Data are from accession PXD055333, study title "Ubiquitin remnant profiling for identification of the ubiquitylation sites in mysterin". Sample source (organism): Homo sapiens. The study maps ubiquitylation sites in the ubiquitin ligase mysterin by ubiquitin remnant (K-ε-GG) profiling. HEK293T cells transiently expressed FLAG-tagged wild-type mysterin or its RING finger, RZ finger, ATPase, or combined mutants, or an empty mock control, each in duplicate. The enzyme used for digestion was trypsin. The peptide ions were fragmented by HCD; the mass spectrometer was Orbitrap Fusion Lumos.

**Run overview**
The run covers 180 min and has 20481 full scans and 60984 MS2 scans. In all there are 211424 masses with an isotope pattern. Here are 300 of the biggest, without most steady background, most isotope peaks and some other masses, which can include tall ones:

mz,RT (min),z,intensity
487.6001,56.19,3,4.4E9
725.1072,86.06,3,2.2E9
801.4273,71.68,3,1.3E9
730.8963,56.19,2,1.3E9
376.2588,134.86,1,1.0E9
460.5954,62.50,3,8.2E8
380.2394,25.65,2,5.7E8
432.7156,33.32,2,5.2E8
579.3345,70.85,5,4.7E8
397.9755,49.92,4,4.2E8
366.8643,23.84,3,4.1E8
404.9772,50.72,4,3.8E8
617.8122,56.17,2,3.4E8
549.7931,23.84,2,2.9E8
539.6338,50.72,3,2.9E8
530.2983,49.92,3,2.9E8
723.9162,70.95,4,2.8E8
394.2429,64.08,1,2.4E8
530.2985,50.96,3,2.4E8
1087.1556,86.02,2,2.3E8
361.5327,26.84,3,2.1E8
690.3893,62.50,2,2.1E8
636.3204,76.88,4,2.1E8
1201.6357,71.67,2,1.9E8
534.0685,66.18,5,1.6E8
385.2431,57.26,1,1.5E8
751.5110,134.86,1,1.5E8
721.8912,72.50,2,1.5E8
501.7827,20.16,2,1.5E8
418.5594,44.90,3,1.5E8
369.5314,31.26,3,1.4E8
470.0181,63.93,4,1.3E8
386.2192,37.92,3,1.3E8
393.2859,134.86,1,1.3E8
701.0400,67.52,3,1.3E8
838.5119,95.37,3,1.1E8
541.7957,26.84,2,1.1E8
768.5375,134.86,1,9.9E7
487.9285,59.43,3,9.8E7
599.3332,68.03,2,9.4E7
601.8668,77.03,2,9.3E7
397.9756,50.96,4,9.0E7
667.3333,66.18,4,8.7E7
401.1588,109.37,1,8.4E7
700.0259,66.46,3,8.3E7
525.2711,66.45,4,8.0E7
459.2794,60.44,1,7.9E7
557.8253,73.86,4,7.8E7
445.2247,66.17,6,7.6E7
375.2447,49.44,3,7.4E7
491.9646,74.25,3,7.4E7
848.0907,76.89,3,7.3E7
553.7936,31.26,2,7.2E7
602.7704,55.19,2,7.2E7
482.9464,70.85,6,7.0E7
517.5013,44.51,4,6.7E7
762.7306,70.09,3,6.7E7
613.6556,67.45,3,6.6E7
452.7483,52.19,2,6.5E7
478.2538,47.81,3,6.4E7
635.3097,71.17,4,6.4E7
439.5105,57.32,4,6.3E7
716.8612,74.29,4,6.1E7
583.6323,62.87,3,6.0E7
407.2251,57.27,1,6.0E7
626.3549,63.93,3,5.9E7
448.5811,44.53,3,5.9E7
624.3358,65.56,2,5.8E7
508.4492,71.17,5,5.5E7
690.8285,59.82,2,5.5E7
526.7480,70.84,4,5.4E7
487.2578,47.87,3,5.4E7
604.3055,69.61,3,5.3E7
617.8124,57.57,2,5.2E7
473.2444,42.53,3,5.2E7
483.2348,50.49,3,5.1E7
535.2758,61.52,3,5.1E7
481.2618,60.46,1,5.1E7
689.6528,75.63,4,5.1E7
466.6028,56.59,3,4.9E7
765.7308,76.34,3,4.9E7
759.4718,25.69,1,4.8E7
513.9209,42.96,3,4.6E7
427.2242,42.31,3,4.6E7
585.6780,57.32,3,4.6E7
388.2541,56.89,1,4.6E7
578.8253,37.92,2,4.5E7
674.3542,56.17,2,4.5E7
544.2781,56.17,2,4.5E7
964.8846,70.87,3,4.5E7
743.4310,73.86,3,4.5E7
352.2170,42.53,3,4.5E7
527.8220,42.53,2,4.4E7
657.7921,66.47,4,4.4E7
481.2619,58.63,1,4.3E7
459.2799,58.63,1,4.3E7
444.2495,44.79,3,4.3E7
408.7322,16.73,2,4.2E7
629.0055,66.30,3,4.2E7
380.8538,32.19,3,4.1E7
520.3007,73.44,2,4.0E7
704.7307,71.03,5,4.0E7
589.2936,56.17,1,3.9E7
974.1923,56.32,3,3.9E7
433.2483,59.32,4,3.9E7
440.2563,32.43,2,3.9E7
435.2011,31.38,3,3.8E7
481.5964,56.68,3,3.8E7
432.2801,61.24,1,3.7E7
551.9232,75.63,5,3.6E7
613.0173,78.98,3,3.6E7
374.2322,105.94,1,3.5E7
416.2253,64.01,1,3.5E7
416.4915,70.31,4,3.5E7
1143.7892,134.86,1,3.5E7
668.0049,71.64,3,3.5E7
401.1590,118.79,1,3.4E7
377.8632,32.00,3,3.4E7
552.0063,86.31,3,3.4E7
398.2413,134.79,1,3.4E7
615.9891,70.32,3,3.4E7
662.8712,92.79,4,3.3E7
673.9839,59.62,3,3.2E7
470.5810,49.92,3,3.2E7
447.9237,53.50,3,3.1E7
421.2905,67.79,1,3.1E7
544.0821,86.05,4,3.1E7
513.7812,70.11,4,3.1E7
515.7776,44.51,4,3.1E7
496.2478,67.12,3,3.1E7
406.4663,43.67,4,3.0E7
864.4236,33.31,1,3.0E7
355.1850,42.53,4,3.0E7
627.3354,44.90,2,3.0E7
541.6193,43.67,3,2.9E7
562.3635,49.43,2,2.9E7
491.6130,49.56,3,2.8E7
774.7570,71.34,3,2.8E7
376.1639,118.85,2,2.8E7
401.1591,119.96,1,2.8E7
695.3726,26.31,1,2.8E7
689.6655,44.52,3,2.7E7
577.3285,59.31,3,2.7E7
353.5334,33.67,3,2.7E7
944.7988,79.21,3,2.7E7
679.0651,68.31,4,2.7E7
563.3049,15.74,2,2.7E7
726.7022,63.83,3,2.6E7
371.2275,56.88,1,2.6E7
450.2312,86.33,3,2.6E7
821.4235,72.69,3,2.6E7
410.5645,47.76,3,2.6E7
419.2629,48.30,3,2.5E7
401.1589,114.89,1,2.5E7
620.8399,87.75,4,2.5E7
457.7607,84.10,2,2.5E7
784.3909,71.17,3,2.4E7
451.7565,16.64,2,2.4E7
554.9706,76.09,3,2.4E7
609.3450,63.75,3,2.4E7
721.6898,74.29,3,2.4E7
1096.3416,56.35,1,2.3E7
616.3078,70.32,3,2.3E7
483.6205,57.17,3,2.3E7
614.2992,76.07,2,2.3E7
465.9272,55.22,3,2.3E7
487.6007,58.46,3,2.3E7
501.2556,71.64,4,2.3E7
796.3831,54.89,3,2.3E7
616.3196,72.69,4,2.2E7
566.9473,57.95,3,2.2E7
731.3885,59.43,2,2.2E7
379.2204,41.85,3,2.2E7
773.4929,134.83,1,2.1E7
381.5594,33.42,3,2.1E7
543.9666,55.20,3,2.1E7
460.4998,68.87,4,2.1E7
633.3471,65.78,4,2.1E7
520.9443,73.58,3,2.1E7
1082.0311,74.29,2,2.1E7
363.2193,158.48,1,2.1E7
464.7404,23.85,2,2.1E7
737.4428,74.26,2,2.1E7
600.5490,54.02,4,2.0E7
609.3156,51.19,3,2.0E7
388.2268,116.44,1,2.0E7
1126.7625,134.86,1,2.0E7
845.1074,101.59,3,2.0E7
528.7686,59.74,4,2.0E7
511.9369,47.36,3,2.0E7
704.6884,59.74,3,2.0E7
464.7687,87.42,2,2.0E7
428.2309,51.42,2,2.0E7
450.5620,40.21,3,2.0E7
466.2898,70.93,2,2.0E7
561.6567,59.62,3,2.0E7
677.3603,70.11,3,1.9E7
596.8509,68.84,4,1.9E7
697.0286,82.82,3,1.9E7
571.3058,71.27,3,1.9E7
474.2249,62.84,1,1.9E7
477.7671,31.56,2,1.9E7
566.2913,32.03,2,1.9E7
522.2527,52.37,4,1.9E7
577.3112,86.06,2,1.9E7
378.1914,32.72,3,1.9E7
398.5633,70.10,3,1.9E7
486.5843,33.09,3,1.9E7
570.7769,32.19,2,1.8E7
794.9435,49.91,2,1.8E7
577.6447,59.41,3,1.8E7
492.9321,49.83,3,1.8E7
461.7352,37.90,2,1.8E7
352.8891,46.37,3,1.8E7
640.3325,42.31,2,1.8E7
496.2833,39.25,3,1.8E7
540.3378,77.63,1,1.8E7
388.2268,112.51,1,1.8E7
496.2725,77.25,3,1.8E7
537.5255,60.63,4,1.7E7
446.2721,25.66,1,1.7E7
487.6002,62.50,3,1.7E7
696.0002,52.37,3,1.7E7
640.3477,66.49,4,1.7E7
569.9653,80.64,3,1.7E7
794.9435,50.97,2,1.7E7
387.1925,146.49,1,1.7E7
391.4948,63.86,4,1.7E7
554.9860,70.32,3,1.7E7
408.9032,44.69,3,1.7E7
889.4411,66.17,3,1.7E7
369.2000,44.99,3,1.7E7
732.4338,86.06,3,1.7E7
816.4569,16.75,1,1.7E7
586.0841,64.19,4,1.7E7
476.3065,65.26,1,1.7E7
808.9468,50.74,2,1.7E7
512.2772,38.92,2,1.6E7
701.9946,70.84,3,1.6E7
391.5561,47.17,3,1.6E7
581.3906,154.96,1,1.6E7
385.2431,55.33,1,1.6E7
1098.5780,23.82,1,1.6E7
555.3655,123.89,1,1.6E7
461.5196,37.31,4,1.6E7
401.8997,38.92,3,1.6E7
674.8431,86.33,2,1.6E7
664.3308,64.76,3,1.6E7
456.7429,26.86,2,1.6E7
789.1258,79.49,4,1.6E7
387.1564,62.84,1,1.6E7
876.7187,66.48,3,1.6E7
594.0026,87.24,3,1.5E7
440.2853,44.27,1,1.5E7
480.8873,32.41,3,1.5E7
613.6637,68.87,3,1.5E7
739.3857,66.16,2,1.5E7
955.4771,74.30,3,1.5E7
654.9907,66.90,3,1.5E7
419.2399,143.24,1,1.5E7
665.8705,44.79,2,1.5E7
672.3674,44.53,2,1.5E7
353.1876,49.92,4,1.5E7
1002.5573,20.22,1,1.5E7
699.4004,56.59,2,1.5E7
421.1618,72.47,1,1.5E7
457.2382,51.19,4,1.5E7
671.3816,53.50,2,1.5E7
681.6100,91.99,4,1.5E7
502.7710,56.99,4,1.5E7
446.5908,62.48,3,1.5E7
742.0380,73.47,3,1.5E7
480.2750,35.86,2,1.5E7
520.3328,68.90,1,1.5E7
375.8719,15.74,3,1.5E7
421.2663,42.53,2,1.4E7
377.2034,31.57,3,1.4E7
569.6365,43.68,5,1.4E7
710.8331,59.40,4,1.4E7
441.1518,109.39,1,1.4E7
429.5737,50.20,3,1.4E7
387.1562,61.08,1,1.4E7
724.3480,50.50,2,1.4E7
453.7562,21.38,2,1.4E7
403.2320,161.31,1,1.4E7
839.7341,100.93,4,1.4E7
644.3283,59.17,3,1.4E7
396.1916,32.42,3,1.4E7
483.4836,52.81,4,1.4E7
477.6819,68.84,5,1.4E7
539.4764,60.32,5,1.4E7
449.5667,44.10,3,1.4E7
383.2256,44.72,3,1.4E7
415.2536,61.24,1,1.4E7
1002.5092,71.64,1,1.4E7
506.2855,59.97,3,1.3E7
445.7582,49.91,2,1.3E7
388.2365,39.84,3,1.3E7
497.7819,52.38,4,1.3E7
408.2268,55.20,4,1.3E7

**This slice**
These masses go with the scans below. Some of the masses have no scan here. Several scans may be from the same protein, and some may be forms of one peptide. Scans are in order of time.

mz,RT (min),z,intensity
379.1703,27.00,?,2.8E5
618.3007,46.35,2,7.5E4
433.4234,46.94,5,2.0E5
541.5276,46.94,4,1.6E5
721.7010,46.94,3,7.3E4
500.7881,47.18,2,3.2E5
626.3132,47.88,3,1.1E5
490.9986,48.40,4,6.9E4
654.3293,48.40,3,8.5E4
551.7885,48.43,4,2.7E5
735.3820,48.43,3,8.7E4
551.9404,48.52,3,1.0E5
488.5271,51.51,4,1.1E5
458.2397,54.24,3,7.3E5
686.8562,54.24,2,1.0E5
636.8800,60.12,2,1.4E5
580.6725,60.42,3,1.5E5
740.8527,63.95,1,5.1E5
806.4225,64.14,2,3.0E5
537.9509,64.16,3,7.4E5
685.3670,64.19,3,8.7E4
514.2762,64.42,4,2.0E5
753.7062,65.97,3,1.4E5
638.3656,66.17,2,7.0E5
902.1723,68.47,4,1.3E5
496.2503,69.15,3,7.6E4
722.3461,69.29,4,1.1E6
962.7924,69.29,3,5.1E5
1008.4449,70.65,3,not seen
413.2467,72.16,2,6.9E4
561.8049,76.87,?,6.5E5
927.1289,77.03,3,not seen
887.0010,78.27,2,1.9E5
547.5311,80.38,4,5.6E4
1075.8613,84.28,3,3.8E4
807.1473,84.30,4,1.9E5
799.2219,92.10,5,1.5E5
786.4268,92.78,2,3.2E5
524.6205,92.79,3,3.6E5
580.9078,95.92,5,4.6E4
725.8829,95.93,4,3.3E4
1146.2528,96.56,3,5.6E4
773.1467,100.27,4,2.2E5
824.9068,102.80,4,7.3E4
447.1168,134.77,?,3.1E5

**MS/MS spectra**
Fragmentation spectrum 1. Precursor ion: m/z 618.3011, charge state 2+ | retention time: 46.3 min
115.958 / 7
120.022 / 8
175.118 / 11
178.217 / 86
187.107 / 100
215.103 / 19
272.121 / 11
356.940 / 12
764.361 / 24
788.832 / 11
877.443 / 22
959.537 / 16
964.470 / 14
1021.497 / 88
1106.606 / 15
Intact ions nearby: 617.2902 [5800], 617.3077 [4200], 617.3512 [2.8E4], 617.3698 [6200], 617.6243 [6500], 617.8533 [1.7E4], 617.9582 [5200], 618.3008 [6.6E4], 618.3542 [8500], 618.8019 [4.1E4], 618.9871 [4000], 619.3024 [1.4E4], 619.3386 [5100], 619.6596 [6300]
Peak identities: 187.107 -> a2; 215.103 -> b2; 272.121 -> b3; 764.361 -> y5; 877.443 -> y6; 964.470 -> y7; 1021.497 -> y8
Best match: DVGSLDEK[+114.0429]MK
Confidence: 0.80
Other possibilities: DVGSLDEKMK[+114.0429], probability 0.10
The site of the modification is ambiguous.
From: Protein S100-A13 (S100A13, Q99584)

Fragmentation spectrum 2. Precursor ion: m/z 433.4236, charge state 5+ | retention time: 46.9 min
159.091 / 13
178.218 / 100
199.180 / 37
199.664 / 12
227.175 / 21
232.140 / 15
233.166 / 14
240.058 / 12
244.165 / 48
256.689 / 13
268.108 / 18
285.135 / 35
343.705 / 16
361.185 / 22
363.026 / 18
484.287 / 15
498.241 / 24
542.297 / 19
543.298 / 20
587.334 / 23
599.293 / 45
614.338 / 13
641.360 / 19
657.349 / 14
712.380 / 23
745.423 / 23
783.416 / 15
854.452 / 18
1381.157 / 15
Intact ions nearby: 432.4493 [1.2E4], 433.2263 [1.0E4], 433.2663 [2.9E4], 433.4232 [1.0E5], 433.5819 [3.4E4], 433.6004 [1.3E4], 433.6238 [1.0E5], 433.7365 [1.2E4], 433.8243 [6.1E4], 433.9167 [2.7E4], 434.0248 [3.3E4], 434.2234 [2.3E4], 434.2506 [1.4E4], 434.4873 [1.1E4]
Peak identities: 199.180 -> a2; 227.175 -> b2; 232.140 -> y2; 361.185 -> y3; 498.241 -> y4; 599.293 -> y5; 712.380 -> y6; 783.416 -> y7; 854.452 -> y8
Best match: LLFHPNC[+57.0215]GQK[+114.0429]AAITHEGR
Confidence: 0.90
From: Neuralized-like protein 4 (NEURL4, Q96JN8)

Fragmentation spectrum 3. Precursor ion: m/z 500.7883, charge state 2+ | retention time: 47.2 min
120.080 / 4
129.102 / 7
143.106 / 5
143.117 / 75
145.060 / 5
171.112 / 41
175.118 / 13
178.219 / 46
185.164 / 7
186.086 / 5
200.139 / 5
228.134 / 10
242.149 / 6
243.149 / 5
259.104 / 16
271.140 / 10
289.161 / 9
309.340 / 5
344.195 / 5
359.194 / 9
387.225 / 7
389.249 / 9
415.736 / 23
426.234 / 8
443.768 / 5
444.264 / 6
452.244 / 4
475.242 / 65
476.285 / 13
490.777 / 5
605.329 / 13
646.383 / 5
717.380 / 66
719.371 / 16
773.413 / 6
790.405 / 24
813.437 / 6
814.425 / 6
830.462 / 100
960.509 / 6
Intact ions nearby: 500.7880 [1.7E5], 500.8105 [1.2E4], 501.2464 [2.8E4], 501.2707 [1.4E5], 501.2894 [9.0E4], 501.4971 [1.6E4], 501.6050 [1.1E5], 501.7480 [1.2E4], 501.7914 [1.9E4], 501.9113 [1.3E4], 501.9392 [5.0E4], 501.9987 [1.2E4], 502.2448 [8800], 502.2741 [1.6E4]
Peak identities: 143.117 -> a2; 171.112 -> b2; 175.118 -> y1; 359.194 -> y4++; 415.736 -> y5++; 475.242 -> y3; 717.380 -> y4; 813.437 -> y5-NH3; 830.462 -> y5
Best match: LGLK[+114.0429]NWR
Confidence: 0.90
From: NLR family CARD domain-containing protein 4 (NLRC4, Q9NPP4)

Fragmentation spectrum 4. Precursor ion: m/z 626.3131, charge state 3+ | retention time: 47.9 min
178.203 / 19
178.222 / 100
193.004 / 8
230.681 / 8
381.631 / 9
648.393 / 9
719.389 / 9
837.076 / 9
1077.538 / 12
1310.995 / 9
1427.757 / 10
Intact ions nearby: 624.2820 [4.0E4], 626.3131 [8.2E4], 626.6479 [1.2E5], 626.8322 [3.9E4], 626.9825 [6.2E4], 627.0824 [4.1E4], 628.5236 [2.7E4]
Peak identities: 719.389 -> y6; 1077.538 -> y9
Best match: SDLQNK[+114.0429]TQELETTQK
Confidence: 0.60
Other possibilities: none of these, probability 0.40
From: Kinesin-like protein KIF11 (KIF11, P52732), if the peptide is right

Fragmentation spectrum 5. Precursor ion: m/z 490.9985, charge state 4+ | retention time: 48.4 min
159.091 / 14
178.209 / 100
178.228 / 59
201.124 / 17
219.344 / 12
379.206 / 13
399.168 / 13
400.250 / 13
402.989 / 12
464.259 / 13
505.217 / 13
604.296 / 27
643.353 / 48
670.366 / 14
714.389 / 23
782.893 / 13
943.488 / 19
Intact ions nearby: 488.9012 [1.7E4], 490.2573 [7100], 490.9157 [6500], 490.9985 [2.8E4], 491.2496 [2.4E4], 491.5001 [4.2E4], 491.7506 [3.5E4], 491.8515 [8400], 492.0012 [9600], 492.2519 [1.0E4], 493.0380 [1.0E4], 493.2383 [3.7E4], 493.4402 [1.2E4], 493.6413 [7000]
Peak identities: 159.091 -> imm. W; 505.217 -> b5; 604.296 -> b6; 643.353 -> y4; 714.389 -> y5; 943.488 -> y7
Best match: KDSSSVVEWTQAPK[+114.0429]ER
Confidence: 0.90
From: TBC1 domain family member 15 (TBC1D15, Q8TC07)

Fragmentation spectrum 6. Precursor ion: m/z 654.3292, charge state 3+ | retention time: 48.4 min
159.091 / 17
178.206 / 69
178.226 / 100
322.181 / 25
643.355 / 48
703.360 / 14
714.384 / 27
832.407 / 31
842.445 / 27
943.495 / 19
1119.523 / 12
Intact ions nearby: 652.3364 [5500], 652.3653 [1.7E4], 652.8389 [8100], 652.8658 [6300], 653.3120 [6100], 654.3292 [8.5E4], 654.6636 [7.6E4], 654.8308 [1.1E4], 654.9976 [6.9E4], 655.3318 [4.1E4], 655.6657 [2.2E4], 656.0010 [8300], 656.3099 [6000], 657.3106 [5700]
The same neutral mass as scan 5, in a different charge state and at about the same time. Recurring here: that scan's y4, y5 and y7.
Peak identities: 159.091 -> imm. W; 322.181 -> y4++; 643.355 -> y4; 703.360 -> b7; 714.384 -> y5; 832.407 -> b8; 842.445 -> y6; 943.495 -> y7; 1119.523 -> b10
Best match: KDSSSVVEWTQAPK[+114.0429]ER
Confidence: 0.90
From: TBC1 domain family member 15 (TBC1D15, Q8TC07)

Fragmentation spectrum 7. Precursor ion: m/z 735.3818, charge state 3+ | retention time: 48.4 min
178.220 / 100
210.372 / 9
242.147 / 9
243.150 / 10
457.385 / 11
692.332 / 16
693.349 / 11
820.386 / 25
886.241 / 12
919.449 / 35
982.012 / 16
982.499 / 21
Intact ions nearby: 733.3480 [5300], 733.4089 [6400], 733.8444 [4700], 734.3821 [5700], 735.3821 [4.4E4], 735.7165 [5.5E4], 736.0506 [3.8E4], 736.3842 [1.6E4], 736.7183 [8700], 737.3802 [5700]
Peak identities: 242.147 -> b2; 692.332 -> y6; 820.386 -> y7; 919.449 -> y8; 982.012 -> y16++
Best match: IQEFKPSNK[+114.0429]VVQTDETAR
Confidence: 0.50
Other possibilities: IQEFK[+114.0429]PSNKVVQTDETAR, probability 0.10; none of these, probability 0.40
The site of the modification is ambiguous.
From: Ubiquitin-like modifier-activating enzyme 6 (UBA6, A0AVT1), if the peptide is right

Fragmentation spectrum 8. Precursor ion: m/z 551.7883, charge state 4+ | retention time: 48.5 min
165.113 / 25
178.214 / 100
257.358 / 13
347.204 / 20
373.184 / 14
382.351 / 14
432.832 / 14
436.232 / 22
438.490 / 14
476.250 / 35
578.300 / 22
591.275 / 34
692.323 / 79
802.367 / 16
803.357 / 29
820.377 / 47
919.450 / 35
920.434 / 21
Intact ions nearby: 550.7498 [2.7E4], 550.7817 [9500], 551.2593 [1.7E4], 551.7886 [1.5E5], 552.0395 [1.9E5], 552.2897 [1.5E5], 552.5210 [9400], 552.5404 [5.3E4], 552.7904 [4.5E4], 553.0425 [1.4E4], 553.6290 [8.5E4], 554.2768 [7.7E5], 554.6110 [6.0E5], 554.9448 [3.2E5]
Peak identities: 347.204 -> y3; 476.250 -> y4; 591.275 -> y5; 692.323 -> y6; 802.367 -> y7-H2O; 803.357 -> y7-NH3; 820.377 -> y7; 919.450 -> y8
Best match: IQEFKPSNK[+114.0429]VVQTDETAR
Confidence: 0.55
Other possibilities: IQEFK[+114.0429]PSNKVVQTDETAR, probability 0.35
The site of the modification is ambiguous.
From: Ubiquitin-like modifier-activating enzyme 6 (UBA6, A0AVT1)

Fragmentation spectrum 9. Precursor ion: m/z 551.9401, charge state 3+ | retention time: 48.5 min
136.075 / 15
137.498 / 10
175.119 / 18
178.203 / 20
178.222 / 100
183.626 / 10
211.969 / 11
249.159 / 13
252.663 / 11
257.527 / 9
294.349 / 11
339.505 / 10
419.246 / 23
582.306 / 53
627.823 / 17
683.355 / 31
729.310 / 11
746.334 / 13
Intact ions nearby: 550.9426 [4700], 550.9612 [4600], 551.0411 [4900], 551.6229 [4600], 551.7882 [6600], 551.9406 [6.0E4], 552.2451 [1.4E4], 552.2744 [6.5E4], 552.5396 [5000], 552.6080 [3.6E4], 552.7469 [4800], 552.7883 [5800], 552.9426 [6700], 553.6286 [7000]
Peak identities: 136.075 -> imm. Y; 175.119 -> y1; 249.159 -> a2; 419.246 -> y3; 582.306 -> y4; 683.355 -> y5
Best match: LYHEADK[+114.0429]TYMLR
Confidence: 0.90
From: TIP41-like protein (TIPRL, O75663)

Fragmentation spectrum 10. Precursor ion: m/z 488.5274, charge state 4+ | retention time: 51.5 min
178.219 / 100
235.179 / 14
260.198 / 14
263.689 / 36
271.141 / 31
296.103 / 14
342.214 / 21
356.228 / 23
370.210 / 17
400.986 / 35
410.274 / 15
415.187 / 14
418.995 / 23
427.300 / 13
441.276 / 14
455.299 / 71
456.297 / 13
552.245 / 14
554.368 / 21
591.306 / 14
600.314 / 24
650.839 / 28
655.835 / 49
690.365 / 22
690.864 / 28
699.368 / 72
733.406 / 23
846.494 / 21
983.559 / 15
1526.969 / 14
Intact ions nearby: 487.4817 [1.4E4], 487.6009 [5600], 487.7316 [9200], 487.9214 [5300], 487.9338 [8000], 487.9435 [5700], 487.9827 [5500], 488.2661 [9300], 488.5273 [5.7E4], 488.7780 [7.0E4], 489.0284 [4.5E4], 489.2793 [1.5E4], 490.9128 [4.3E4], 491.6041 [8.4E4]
Peak identities: 260.198 -> y2; 342.214 -> internal K[+114.0429]V; 356.228 -> b2; 427.300 -> a3; 455.299 -> b3; 552.245 -> internal PTTDH; 554.368 -> b4; 591.306 -> y10-H2O++; 600.314 -> y10++; 650.839 -> y11++; 690.365 -> y12-H2O++; 690.864 -> y12-NH3++; 699.368 -> y12++; 733.406 -> y6; 846.494 -> y7; 983.559 -> y8
Best match: LK[+114.0429]VVPTTDHIDTEKLK
Confidence: 0.99
From: TIP41-like protein (TIPRL, O75663)

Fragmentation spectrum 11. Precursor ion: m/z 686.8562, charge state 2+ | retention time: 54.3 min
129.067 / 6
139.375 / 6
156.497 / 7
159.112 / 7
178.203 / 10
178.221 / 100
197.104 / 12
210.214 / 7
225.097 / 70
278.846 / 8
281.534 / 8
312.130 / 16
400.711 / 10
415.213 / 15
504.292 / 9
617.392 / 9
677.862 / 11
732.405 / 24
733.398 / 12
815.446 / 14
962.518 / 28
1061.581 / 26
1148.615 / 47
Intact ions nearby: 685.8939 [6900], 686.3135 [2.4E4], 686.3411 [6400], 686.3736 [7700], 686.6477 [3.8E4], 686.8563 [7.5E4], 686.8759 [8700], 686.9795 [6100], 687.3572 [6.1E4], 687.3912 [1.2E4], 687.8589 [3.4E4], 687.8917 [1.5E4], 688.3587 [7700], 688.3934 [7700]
Peak identities: 197.104 -> a2; 225.097 -> b2; 312.130 -> b3; 415.213 -> y3; 815.446 -> y7; 962.518 -> y8; 1061.581 -> y9; 1148.615 -> y10
Best match: SHSVFSVTIHMK
Confidence: 0.90
From: Kinesin-like protein KIF11 (KIF11, P52732)

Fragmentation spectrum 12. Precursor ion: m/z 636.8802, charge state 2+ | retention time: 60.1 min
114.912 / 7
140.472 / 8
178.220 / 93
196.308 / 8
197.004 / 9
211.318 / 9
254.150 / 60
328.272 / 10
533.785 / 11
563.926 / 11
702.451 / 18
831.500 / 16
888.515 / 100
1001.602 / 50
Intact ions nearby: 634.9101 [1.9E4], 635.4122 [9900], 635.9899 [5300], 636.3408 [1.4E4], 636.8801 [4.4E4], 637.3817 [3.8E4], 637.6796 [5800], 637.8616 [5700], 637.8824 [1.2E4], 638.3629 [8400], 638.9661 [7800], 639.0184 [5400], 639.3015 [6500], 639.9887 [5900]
Peak identities: 254.150 -> b3-H2O; 702.451 -> y5; 831.500 -> y6; 888.515 -> y7; 1001.602 -> y8
Best match: GTLLGESLK[+114.0429]LK
Confidence: 0.70
Other possibilities: GTLLGESLKLK[+114.0429], probability 0.20
The site of the modification is ambiguous.
From: TIP41-like protein (TIPRL, O75663)

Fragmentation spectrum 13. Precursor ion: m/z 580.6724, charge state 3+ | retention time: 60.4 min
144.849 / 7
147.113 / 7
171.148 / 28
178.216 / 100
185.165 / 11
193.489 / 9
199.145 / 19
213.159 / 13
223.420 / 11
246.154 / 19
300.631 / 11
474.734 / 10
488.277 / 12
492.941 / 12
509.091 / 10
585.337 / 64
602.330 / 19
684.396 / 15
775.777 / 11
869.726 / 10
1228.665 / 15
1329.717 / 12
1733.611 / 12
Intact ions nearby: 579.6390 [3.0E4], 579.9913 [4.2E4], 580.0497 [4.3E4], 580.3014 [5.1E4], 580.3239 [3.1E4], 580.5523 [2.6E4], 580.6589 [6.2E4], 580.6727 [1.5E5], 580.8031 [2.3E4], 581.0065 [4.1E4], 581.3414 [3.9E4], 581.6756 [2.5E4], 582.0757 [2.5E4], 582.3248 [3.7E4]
Peak identities: 171.148 -> a2; 185.165 -> internal VL-CO; 199.145 -> b2; 213.159 -> internal VL; 246.154 -> y2; 488.277 -> y4; 585.337 -> y5; 684.396 -> y6; 1228.665 -> y11; 1329.717 -> y12
Best match: VVLVTSGGTK[+114.0429]VPLEAR
Confidence: 0.90
From: Phosphopantothenate--cysteine ligase (PPCS, Q9HAB8)

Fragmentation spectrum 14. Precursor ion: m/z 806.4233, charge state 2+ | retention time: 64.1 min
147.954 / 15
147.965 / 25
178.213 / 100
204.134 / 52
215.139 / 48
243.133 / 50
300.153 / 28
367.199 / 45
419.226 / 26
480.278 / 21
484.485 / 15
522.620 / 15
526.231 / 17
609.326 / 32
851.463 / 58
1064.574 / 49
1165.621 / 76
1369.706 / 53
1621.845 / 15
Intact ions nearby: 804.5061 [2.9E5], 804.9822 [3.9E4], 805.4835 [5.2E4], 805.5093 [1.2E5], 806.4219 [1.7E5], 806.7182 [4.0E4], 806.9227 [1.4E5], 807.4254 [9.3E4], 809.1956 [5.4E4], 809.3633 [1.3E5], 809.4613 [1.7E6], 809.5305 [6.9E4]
Peak identities: 204.134 -> y2; 215.139 -> a2; 243.133 -> b2; 300.153 -> b3; 367.199 -> y3; 480.278 -> y4; 609.326 -> y5; 851.463 -> y6; 1064.574 -> y8; 1165.621 -> y9; 1369.706 -> y11
Best match: IEGFTNVK[+114.0429]ELYGK
Confidence: 0.99
From: PDZ domain-containing protein GIPC1 (GIPC1, O14908)

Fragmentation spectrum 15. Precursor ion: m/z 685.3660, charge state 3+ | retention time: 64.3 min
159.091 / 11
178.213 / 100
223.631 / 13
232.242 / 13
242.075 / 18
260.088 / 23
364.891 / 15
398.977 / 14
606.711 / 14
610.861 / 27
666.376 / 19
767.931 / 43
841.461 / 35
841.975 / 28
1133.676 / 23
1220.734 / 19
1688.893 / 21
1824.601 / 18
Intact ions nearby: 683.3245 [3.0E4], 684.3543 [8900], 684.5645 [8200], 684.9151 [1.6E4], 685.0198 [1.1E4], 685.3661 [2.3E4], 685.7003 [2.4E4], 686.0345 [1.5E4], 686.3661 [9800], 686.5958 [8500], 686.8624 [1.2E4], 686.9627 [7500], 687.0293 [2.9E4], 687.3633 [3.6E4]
Peak identities: 159.091 -> imm. W; 242.075 -> b3-H2O; 260.088 -> b3; 610.861 -> y10++; 666.376 -> y11-NH3++; 767.931 -> y12++; 841.461 -> y13++; 1133.676 -> y9
Best match: DGSLFWQSPK[+114.0429]RPPSPIK
Confidence: 0.80
Other possibilities: DGSLFWQSPKRPPSPIK[+114.0429], probability 0.10
The site of the modification is ambiguous.
From: Ubiquitin-like modifier-activating enzyme 6 (UBA6, A0AVT1)

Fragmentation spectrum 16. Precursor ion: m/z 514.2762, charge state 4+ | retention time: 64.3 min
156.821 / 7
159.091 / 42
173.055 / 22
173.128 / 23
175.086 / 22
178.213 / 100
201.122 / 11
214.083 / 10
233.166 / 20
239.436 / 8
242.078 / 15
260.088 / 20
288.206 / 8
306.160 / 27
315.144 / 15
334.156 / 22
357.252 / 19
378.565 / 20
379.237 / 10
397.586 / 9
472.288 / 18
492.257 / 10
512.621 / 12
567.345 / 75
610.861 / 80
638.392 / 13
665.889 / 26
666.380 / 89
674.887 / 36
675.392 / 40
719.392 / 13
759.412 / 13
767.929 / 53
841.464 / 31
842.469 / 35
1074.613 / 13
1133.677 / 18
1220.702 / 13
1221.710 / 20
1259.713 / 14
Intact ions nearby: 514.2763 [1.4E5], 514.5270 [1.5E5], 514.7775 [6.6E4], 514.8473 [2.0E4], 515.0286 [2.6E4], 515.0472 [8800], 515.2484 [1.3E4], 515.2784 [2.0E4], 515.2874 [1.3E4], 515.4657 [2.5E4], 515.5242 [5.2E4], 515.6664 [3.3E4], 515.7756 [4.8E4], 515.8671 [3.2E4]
Peak identities: 159.091 -> imm. W; 173.055 -> b2; 173.128 -> internal SL-CO; 201.122 -> internal SL; 242.078 -> b3-H2O; 260.088 -> b3; 306.160 -> internal FW-CO; 315.144 -> internal WQ; 334.156 -> internal FW; 357.252 -> y3; 378.565 -> y9+++; 567.345 -> y9++; 610.861 -> y10++; 638.392 -> y6; 665.889 -> y11-H2O++; 666.380 -> y11-NH3++; 674.887 -> y11++; 675.392 -> y11++ 13C; 759.412 -> y12-NH3++; 767.929 -> y12++; 841.464 -> y13++; 1133.677 -> y9; 1220.702 -> y10; 1221.710 -> y10 13C
Best match: DGSLFWQSPK[+114.0429]RPPSPIK
Confidence: 0.99
From: Ubiquitin-like modifier-activating enzyme 6 (UBA6, A0AVT1)

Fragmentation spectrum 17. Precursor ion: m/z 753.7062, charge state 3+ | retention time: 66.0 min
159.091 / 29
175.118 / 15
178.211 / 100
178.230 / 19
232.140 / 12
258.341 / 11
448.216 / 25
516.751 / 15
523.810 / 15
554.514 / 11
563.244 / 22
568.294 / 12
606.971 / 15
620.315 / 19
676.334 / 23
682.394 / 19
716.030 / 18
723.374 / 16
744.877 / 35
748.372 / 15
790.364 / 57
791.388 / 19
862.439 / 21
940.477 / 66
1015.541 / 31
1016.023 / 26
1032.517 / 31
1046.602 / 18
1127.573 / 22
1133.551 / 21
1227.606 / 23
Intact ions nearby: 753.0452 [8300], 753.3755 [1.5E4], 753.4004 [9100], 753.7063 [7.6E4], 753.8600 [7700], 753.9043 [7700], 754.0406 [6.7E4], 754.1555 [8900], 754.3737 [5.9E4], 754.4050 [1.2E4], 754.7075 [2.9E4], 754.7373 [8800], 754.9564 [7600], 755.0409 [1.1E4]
Peak identities: 159.091 -> imm. W; 175.118 -> y1; 232.140 -> y2; 448.216 -> y4; 516.751 -> y8++; 563.244 -> y5; 676.334 -> y6; 682.394 -> b6; 790.364 -> y7; 940.477 -> b8; 1032.517 -> y8; 1133.551 -> y9; 1227.606 -> b10
Best match: REPVSLEEWTK[+114.0429]NIDSEGR
Confidence: 0.99
From: TBC1 domain family member 15 (TBC1D15, Q8TC07)

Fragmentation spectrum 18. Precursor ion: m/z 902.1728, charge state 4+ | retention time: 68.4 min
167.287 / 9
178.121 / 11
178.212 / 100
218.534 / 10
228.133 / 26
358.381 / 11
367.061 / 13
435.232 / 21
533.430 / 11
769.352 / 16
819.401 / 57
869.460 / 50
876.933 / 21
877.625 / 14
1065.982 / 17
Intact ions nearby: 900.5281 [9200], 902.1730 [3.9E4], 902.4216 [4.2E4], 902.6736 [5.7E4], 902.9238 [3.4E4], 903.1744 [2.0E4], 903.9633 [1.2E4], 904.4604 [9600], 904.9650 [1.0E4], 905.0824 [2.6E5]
Peak identities: 228.133 -> b2; 435.232 -> y8++; 819.401 -> y16++; 869.460 -> y8; 1065.982 -> y20++
Best match: LNVFK[+114.0429]NDQDTWDYTNPNLSGQGDPGSNPNKR
Confidence: 0.60
Other possibilities: none of these, probability 0.40
From: Heterogeneous nuclear ribonucleoprotein L (HNRNPL, P14866), if the peptide is right

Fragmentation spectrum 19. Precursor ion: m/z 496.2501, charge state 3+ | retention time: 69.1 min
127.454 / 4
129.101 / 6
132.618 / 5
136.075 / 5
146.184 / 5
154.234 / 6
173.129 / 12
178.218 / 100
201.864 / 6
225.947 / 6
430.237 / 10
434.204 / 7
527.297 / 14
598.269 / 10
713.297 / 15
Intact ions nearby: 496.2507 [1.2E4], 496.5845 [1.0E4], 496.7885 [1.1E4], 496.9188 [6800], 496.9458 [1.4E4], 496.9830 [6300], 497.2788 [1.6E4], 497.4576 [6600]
Peak identities: 136.075 -> imm. Y; 598.269 -> y4; 713.297 -> y5
Best match: TGFLK[+114.0429]IDEYMR
Confidence: 0.60
Other possibilities: none of these, probability 0.40
From: Protein phosphatase 1B (PPM1B, O75688), if the peptide is right

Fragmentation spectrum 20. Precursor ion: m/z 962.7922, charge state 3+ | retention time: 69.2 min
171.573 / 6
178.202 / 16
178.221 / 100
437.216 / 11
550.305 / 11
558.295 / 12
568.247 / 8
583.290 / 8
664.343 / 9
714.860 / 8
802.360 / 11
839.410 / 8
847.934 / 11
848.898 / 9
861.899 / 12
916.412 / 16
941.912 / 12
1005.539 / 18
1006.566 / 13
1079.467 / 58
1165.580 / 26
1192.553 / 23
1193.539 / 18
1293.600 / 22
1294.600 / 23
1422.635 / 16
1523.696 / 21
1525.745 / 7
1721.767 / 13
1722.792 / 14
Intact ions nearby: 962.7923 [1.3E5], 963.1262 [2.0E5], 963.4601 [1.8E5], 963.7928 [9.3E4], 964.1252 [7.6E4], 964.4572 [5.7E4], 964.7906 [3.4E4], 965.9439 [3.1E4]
Peak identities: 437.216 -> b4; 550.305 -> b5; 558.295 -> y4; 583.290 -> b9++; 664.343 -> b6; 802.360 -> y6; 839.410 -> b14-NH3++; 916.412 -> y7; 1005.539 -> b8; 1079.467 -> y8; 1165.580 -> b9; 1192.553 -> y9; 1293.600 -> y10; 1294.600 -> y10 13C; 1422.635 -> y11; 1523.696 -> y12; 1721.767 -> y14
Best match: IDAHLNK[+114.0429]VC[+57.0215]PTTETIYNDEFYTK
Confidence: 0.99
From: Ubiquitin-like modifier-activating enzyme 6 (UBA6, A0AVT1)

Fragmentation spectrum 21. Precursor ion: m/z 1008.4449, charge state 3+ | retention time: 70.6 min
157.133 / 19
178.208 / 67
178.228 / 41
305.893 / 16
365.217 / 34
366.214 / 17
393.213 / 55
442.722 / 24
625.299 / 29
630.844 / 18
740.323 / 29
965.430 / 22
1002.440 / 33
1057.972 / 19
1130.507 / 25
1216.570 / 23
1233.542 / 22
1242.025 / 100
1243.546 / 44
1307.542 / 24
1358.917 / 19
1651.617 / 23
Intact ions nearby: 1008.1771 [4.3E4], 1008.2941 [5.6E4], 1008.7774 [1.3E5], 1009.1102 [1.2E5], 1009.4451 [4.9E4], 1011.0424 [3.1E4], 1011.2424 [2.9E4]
Peak identities: 393.213 -> b4-NH3; 625.299 -> y5; 740.323 -> y6; 965.430 -> y7-NH3; 1002.440 -> precursor-H2O+++; 1242.025 -> y21++; 1307.542 -> y22++
Best match: QPAIMPGQSYGLEDGSC[+57.0215]SYK[+114.0429]DFSESR
Confidence: 0.60
Other possibilities: none of these, probability 0.40
From: Heterogeneous nuclear ribonucleoprotein L (HNRNPL, P14866), if the peptide is right

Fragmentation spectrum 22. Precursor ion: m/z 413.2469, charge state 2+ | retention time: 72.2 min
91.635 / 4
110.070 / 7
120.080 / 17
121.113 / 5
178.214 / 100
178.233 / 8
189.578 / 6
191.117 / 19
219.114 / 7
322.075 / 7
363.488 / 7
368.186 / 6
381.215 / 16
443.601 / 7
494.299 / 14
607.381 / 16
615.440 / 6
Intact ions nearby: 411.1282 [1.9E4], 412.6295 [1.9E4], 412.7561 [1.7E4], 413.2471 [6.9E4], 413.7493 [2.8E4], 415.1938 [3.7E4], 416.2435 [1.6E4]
Peak identities: 120.080 -> imm. F; 191.117 -> a2; 219.114 -> b2; 381.215 -> y3; 494.299 -> y4; 607.381 -> y5
Best match: AFIISFK
Confidence: 0.95
From: Phosphopantothenate--cysteine ligase (PPCS, Q9HAB8)

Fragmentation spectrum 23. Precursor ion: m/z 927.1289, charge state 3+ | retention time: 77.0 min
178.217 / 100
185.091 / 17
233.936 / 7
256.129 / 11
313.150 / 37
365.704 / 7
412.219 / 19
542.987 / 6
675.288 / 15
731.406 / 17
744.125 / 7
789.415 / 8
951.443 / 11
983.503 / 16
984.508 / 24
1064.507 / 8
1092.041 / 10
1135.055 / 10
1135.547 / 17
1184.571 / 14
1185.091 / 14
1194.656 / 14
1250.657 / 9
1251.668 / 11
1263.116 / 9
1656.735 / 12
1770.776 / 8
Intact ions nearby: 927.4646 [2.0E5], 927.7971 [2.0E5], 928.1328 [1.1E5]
Peak identities: 185.091 -> b2; 256.129 -> b3; 313.150 -> b4; 412.219 -> b5; 675.288 -> y6; 951.443 -> y8; 1135.055 -> y19++; 1135.547 -> y19++ 13C; 1184.571 -> y20++; 1656.735 -> y14
Best match: [+42.0106]-AAAGVVSGK[+114.0429]IIYEQEGVYIHSSC[+57.0215]GK
Confidence: 0.90
From: TBC1 domain family member 15 (TBC1D15, Q8TC07)

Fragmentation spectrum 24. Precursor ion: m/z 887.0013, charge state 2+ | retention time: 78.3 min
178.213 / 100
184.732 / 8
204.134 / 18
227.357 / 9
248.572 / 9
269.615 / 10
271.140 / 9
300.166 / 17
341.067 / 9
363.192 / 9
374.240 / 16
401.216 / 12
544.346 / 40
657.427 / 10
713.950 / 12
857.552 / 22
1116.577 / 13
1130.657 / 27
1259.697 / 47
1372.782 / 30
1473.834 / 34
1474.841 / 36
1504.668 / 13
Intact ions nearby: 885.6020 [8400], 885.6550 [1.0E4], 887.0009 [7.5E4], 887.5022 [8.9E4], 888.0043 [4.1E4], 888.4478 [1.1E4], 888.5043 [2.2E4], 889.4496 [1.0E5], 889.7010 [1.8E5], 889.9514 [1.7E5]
Peak identities: 204.134 -> y2; 300.166 -> b2; 374.240 -> y4; 401.216 -> b3; 544.346 -> y6; 657.427 -> y7; 857.552 -> y9; 1116.577 -> b9; 1130.657 -> y11; 1259.697 -> y12; 1372.782 -> y13; 1473.834 -> y14; 1474.841 -> y14 13C
Best match: GK[+114.0429]TIEC[+57.0215]ISLIGLAVGK
Confidence: 0.99
From: Importin-5 (IPO5, O00410)

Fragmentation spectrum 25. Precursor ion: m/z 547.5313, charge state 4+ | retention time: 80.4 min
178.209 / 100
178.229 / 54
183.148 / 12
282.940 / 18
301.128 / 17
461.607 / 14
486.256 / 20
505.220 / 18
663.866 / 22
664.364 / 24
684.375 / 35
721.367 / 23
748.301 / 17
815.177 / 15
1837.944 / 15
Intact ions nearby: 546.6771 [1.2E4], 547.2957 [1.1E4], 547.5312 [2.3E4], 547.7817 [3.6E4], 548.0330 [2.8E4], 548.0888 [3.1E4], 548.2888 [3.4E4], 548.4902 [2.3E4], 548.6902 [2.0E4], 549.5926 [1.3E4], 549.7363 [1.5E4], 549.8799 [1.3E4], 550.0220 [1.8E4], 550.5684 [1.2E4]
Peak identities: 301.128 -> b2; 486.256 -> y8++; 505.220 -> b4; 663.866 -> y10++; 664.364 -> y10++ 13C; 721.367 -> y6; 748.301 -> b6
Best match: HYGFNEILK[+114.0429]HINELSMK
Confidence: 0.90
From: TBC1 domain family member 15 (TBC1D15, Q8TC07)

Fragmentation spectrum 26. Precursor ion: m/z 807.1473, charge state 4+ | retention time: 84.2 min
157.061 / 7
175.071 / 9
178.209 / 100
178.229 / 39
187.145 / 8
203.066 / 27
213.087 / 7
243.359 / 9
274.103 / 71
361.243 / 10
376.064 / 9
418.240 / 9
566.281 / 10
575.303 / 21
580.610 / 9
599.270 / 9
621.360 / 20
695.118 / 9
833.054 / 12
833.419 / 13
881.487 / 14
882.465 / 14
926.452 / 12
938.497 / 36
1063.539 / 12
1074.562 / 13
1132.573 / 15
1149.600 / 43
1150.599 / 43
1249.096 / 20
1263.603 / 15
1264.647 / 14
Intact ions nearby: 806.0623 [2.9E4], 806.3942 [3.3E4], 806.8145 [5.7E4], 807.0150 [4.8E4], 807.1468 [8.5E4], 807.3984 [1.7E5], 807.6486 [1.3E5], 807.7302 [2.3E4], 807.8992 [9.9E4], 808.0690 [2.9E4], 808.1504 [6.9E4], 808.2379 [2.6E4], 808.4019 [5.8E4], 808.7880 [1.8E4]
Peak identities: 175.071 -> a2; 203.066 -> b2; 274.103 -> b3; 361.243 -> y3; 575.303 -> y10++; 599.270 -> b6-H2O; 621.360 -> y5; 938.497 -> y8; 1132.573 -> y10-NH3; 1149.600 -> y10; 1150.599 -> y10 13C
Best match: SDALETLGFLNHYQMK[+114.0429]NPNGPYPYTLK
Confidence: 0.90
From: Heterogeneous nuclear ribonucleoprotein L (HNRNPL, P14866)

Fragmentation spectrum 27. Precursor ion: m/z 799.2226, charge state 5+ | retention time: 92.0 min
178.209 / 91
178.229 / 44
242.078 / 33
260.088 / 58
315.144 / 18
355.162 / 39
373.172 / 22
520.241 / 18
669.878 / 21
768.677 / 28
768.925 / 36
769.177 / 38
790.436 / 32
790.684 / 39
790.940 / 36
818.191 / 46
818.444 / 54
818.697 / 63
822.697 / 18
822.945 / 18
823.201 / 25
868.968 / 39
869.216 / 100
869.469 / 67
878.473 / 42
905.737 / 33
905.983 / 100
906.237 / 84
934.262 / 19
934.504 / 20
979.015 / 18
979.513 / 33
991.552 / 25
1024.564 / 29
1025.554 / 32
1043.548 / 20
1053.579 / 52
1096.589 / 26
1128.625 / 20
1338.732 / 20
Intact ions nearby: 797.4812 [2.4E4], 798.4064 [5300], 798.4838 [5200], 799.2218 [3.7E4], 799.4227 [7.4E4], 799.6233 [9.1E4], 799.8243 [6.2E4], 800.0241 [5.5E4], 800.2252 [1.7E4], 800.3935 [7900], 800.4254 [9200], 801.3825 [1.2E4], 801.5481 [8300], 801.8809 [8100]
Peak identities: 242.078 -> b3-H2O; 260.088 -> b3; 355.162 -> b4-H2O; 373.172 -> b4; 520.241 -> b5; 669.878 -> y12++; 878.473 -> y8; 979.015 -> y17++; 979.513 -> y17++ 13C; 991.552 -> y9; 1024.564 -> y26+++; 1053.579 -> y27+++; 1128.625 -> y10
Best match: DGSLFWQSPK[+114.0429]RPPSPIKFDLNEPLHLSFLQNAAK
Confidence: 0.70
Other possibilities: DGSLFWQSPKRPPSPIK[+114.0429]FDLNEPLHLSFLQNAAK, probability 0.20
The site of the modification is ambiguous.
From: Ubiquitin-like modifier-activating enzyme 6 (UBA6, A0AVT1)

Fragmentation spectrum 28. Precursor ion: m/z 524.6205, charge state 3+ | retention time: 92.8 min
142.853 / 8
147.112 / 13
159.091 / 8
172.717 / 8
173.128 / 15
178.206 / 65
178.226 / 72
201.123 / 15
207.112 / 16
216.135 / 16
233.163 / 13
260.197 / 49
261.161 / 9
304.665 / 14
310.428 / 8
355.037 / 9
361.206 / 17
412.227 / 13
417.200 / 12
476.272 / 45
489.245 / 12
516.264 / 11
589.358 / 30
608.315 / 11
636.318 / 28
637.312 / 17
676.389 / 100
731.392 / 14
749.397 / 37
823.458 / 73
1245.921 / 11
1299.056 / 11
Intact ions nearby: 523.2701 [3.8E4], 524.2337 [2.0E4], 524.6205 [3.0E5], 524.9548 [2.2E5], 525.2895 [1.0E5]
Peak identities: 147.112 -> y1; 159.091 -> imm. W; 173.128 -> internal SL-CO; 201.123 -> internal SL; 216.135 -> b2; 233.163 -> internal FL-CO; 260.197 -> y2; 261.161 -> internal FL; 412.227 -> y7++; 417.200 -> internal SLTD; 476.272 -> y4; 489.245 -> b4; 589.358 -> y5; 636.318 -> b5; 676.389 -> y6; 731.392 -> b6-H2O; 749.397 -> b6; 823.458 -> y7
Best match: SKWSFLFSLTDLK
Confidence: 0.99
From: TBC1 domain family member 15 (TBC1D15, Q8TC07)

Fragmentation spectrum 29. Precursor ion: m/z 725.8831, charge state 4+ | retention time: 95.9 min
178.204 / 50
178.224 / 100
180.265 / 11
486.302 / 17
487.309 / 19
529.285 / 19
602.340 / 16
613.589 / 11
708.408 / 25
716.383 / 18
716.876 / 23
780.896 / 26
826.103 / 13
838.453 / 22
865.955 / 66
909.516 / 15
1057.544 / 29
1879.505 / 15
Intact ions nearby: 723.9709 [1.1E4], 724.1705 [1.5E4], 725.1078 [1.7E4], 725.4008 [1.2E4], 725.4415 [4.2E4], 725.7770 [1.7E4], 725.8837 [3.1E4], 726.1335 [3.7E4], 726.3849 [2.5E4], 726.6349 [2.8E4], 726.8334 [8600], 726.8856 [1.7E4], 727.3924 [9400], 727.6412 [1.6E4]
Peak identities: 602.340 -> y4; 716.383 -> y11++; 780.896 -> y12++; 838.453 -> y6; 865.955 -> y14++; 909.516 -> y7; 1057.544 -> b10
Best match: VDMDKLLGGQIGLEDFIFAHVK[+114.0429]GQR
Confidence: 0.90
From: PDZ domain-containing protein GIPC1 (GIPC1, O14908)

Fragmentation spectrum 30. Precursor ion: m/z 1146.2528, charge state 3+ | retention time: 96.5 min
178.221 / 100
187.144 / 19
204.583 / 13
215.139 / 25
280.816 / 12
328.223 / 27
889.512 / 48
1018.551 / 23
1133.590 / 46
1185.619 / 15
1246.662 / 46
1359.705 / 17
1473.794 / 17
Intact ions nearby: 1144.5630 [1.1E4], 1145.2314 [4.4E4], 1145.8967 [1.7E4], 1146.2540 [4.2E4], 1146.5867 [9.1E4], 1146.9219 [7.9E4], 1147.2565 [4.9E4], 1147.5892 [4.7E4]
Peak identities: 187.144 -> a2; 215.139 -> b2; 328.223 -> b3; 889.512 -> y8; 1018.551 -> y9; 1133.590 -> y10; 1185.619 -> b9; 1246.662 -> y11; 1359.705 -> y23-H2O++; 1473.794 -> y13
Best match: TLLVNC[+57.0215]QNK[+114.0429]SLSQSFENLLDEPAYGLIQK
Confidence: 0.90
From: a variant or close relative of TBC1 domain family member 15 (TBC1D15, Q8TC07)

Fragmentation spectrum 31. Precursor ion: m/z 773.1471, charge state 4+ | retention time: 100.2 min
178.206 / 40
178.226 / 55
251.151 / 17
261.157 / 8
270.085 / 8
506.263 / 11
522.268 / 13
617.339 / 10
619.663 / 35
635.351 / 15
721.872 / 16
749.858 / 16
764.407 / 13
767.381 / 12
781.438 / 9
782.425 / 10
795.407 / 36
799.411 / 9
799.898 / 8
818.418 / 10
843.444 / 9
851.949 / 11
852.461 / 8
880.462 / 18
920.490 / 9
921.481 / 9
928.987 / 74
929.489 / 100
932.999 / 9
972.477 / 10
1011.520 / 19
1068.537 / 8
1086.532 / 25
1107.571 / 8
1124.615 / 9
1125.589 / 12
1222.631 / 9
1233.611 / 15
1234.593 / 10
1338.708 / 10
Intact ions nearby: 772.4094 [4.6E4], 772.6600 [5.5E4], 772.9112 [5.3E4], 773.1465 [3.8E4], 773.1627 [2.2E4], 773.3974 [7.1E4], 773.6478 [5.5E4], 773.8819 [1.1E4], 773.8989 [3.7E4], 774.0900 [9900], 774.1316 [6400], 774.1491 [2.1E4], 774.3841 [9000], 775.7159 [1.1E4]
Peak identities: 251.151 -> internal LH; 522.268 -> b5; 617.339 -> b6-H2O; 619.663 -> y16+++; 635.351 -> b6; 721.872 -> y12++; 764.407 -> b7-H2O; 782.425 -> b7; 795.407 -> y13++; 843.444 -> y14-NH3++; 851.949 -> y14++; 880.462 -> y15++; 928.987 -> y16++; 929.489 -> y16++ 13C; 1068.537 -> b9-H2O; 1086.532 -> b9; 1233.611 -> b10
Best match: EAALHIFW[+3.9949]NFPGIFGNQQQHYLDVIK
Confidence: 0.40
Other possibilities: none of these, probability 0.60
From: Importin-5 (IPO5, O00410), if the peptide is right

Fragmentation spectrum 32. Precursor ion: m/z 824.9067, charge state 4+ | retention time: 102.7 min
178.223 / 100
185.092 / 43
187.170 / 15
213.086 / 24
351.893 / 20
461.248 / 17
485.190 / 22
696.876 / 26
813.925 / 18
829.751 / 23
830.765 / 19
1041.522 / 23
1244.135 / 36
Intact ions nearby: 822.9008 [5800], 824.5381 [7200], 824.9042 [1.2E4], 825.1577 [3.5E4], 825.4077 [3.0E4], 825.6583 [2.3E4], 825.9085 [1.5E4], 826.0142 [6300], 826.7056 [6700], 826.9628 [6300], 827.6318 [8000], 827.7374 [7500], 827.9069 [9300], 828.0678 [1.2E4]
Peak identities: 185.092 -> a2; 213.086 -> b2; 485.190 -> internal PEEE; 696.876 -> y12++; 813.925 -> y14++; 829.751 -> y20+++; 1041.522 -> b26+++; 1244.135 -> y20++
Best match: DPPEEEIPFC[+57.0215]TLK[+114.0429]SFPAAIEHTIQWAR
Confidence: 0.60
Other possibilities: none of these, probability 0.40
From: Ubiquitin-like modifier-activating enzyme 6 (UBA6, A0AVT1), if the peptide is right

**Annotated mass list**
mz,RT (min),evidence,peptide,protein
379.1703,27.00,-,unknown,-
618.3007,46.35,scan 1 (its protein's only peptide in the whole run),DVGSLDEK[+114.0429]MK (site uncertain),S100A13 (rests on one peptide)
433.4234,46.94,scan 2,LLFHPNC[+57.0215]GQK[+114.0429]AAITHEGR,NEURL4
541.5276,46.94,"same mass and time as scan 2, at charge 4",LLFHPNC[+57.0215]GQK[+114.0429]AAITHEGR,NEURL4
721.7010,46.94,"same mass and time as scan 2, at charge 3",LLFHPNC[+57.0215]GQK[+114.0429]AAITHEGR,NEURL4
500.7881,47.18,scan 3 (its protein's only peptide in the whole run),LGLK[+114.0429]NWR,NLRC4 (rests on one peptide)
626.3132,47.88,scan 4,SDLQNK[+114.0429]TQELETTQK (uncertain),"KIF11, if the peptide is right"
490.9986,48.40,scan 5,KDSSSVVEWTQAPK[+114.0429]ER,TBC1D15
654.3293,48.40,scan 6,KDSSSVVEWTQAPK[+114.0429]ER,TBC1D15
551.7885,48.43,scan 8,IQEFKPSNK[+114.0429]VVQTDETAR (site uncertain),UBA6
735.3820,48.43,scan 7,IQEFKPSNK[+114.0429]VVQTDETAR (only a guess),"UBA6, if the peptide is right"
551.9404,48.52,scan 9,LYHEADK[+114.0429]TYMLR,TIPRL
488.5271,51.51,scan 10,LK[+114.0429]VVPTTDHIDTEKLK,TIPRL
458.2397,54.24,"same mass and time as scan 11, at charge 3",SHSVFSVTIHMK,KIF11
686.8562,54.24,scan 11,SHSVFSVTIHMK,KIF11
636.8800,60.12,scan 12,GTLLGESLK[+114.0429]LK (site uncertain),TIPRL
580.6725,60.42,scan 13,VVLVTSGGTK[+114.0429]VPLEAR,PPCS
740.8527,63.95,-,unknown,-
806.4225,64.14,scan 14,IEGFTNVK[+114.0429]ELYGK,GIPC1
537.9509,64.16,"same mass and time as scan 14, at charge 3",IEGFTNVK[+114.0429]ELYGK,GIPC1
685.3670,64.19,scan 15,DGSLFWQSPK[+114.0429]RPPSPIK (site uncertain),UBA6
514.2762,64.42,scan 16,DGSLFWQSPK[+114.0429]RPPSPIK,UBA6
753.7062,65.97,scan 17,REPVSLEEWTK[+114.0429]NIDSEGR,TBC1D15
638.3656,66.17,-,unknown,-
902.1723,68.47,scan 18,LNVFK[+114.0429]NDQDTWDYTNPNLSGQGDPGSNPNKR (uncertain),"HNRNPL, if the peptide is right"
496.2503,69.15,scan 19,TGFLK[+114.0429]IDEYMR (uncertain),"PPM1B, if the peptide is right"
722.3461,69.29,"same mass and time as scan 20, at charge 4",IDAHLNK[+114.0429]VC[+57.0215]PTTETIYNDEFYTK,UBA6
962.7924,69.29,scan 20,IDAHLNK[+114.0429]VC[+57.0215]PTTETIYNDEFYTK,UBA6
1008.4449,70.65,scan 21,QPAIMPGQSYGLEDGSC[+57.0215]SYK[+114.0429]DFSESR (uncertain),"HNRNPL, if the peptide is right"
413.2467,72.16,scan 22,AFIISFK,PPCS
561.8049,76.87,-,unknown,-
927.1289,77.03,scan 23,[+42.0106]-AAAGVVSGK[+114.0429]IIYEQEGVYIHSSC[+57.0215]GK,TBC1D15
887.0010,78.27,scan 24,GK[+114.0429]TIEC[+57.0215]ISLIGLAVGK,IPO5
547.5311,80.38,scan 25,HYGFNEILK[+114.0429]HINELSMK,TBC1D15
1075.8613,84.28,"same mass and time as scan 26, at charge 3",SDALETLGFLNHYQMK[+114.0429]NPNGPYPYTLK,HNRNPL
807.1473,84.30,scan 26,SDALETLGFLNHYQMK[+114.0429]NPNGPYPYTLK,HNRNPL
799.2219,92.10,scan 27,DGSLFWQSPK[+114.0429]RPPSPIKFDLNEPLHLSFLQNAAK (site uncertain),UBA6
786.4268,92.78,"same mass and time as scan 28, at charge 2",SKWSFLFSLTDLK,TBC1D15
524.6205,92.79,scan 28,SKWSFLFSLTDLK,TBC1D15
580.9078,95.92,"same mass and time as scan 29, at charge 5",VDMDKLLGGQIGLEDFIFAHVK[+114.0429]GQR,GIPC1
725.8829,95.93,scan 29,VDMDKLLGGQIGLEDFIFAHVK[+114.0429]GQR,GIPC1
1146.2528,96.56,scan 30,TLLVNC[+57.0215]QNK[+114.0429]SLSQSFENLLDEPAYGLIQK,a variant or close relative of TBC1D15
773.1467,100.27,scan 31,EAALHIFW[+3.9949]NFPGIFGNQQQHYLDVIK (only a guess),"IPO5, if the peptide is right"
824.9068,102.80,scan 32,DPPEEEIPFC[+57.0215]TLK[+114.0429]SFPAAIEHTIQWAR (uncertain),"UBA6, if the peptide is right"
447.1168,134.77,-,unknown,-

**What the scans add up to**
- Scans 5, 6, 17, 23, 25, 28 and 30: 6 peptides of TBC1 domain family member 15 (TBC1D15, Q8TC07) or of its close relatives.
- Scans 8, 15, 16, 20 and 27: 4 peptides of Ubiquitin-like modifier-activating enzyme 6 (UBA6, A0AVT1). These scans cover residues 538-560, 730-763 and 792-809 of its 1052 residues. Scans 7 and 32 may belong here too.
- Scans 9, 10 and 12: 3 peptides of TIP41-like protein (TIPRL, O75663). These scans cover residues 118-142 and 201-212 of its 272 residues.
- Scans 13 and 22: 2 peptides of Phosphopantothenate--cysteine ligase (PPCS, Q9HAB8). These scans cover residues 37-52 and 225-231 of its 311 residues.
- Scans 14 and 29: 2 peptides of PDZ domain-containing protein GIPC1 (GIPC1, O14908). These scans cover residues 73-85 and 107-131 of its 333 residues.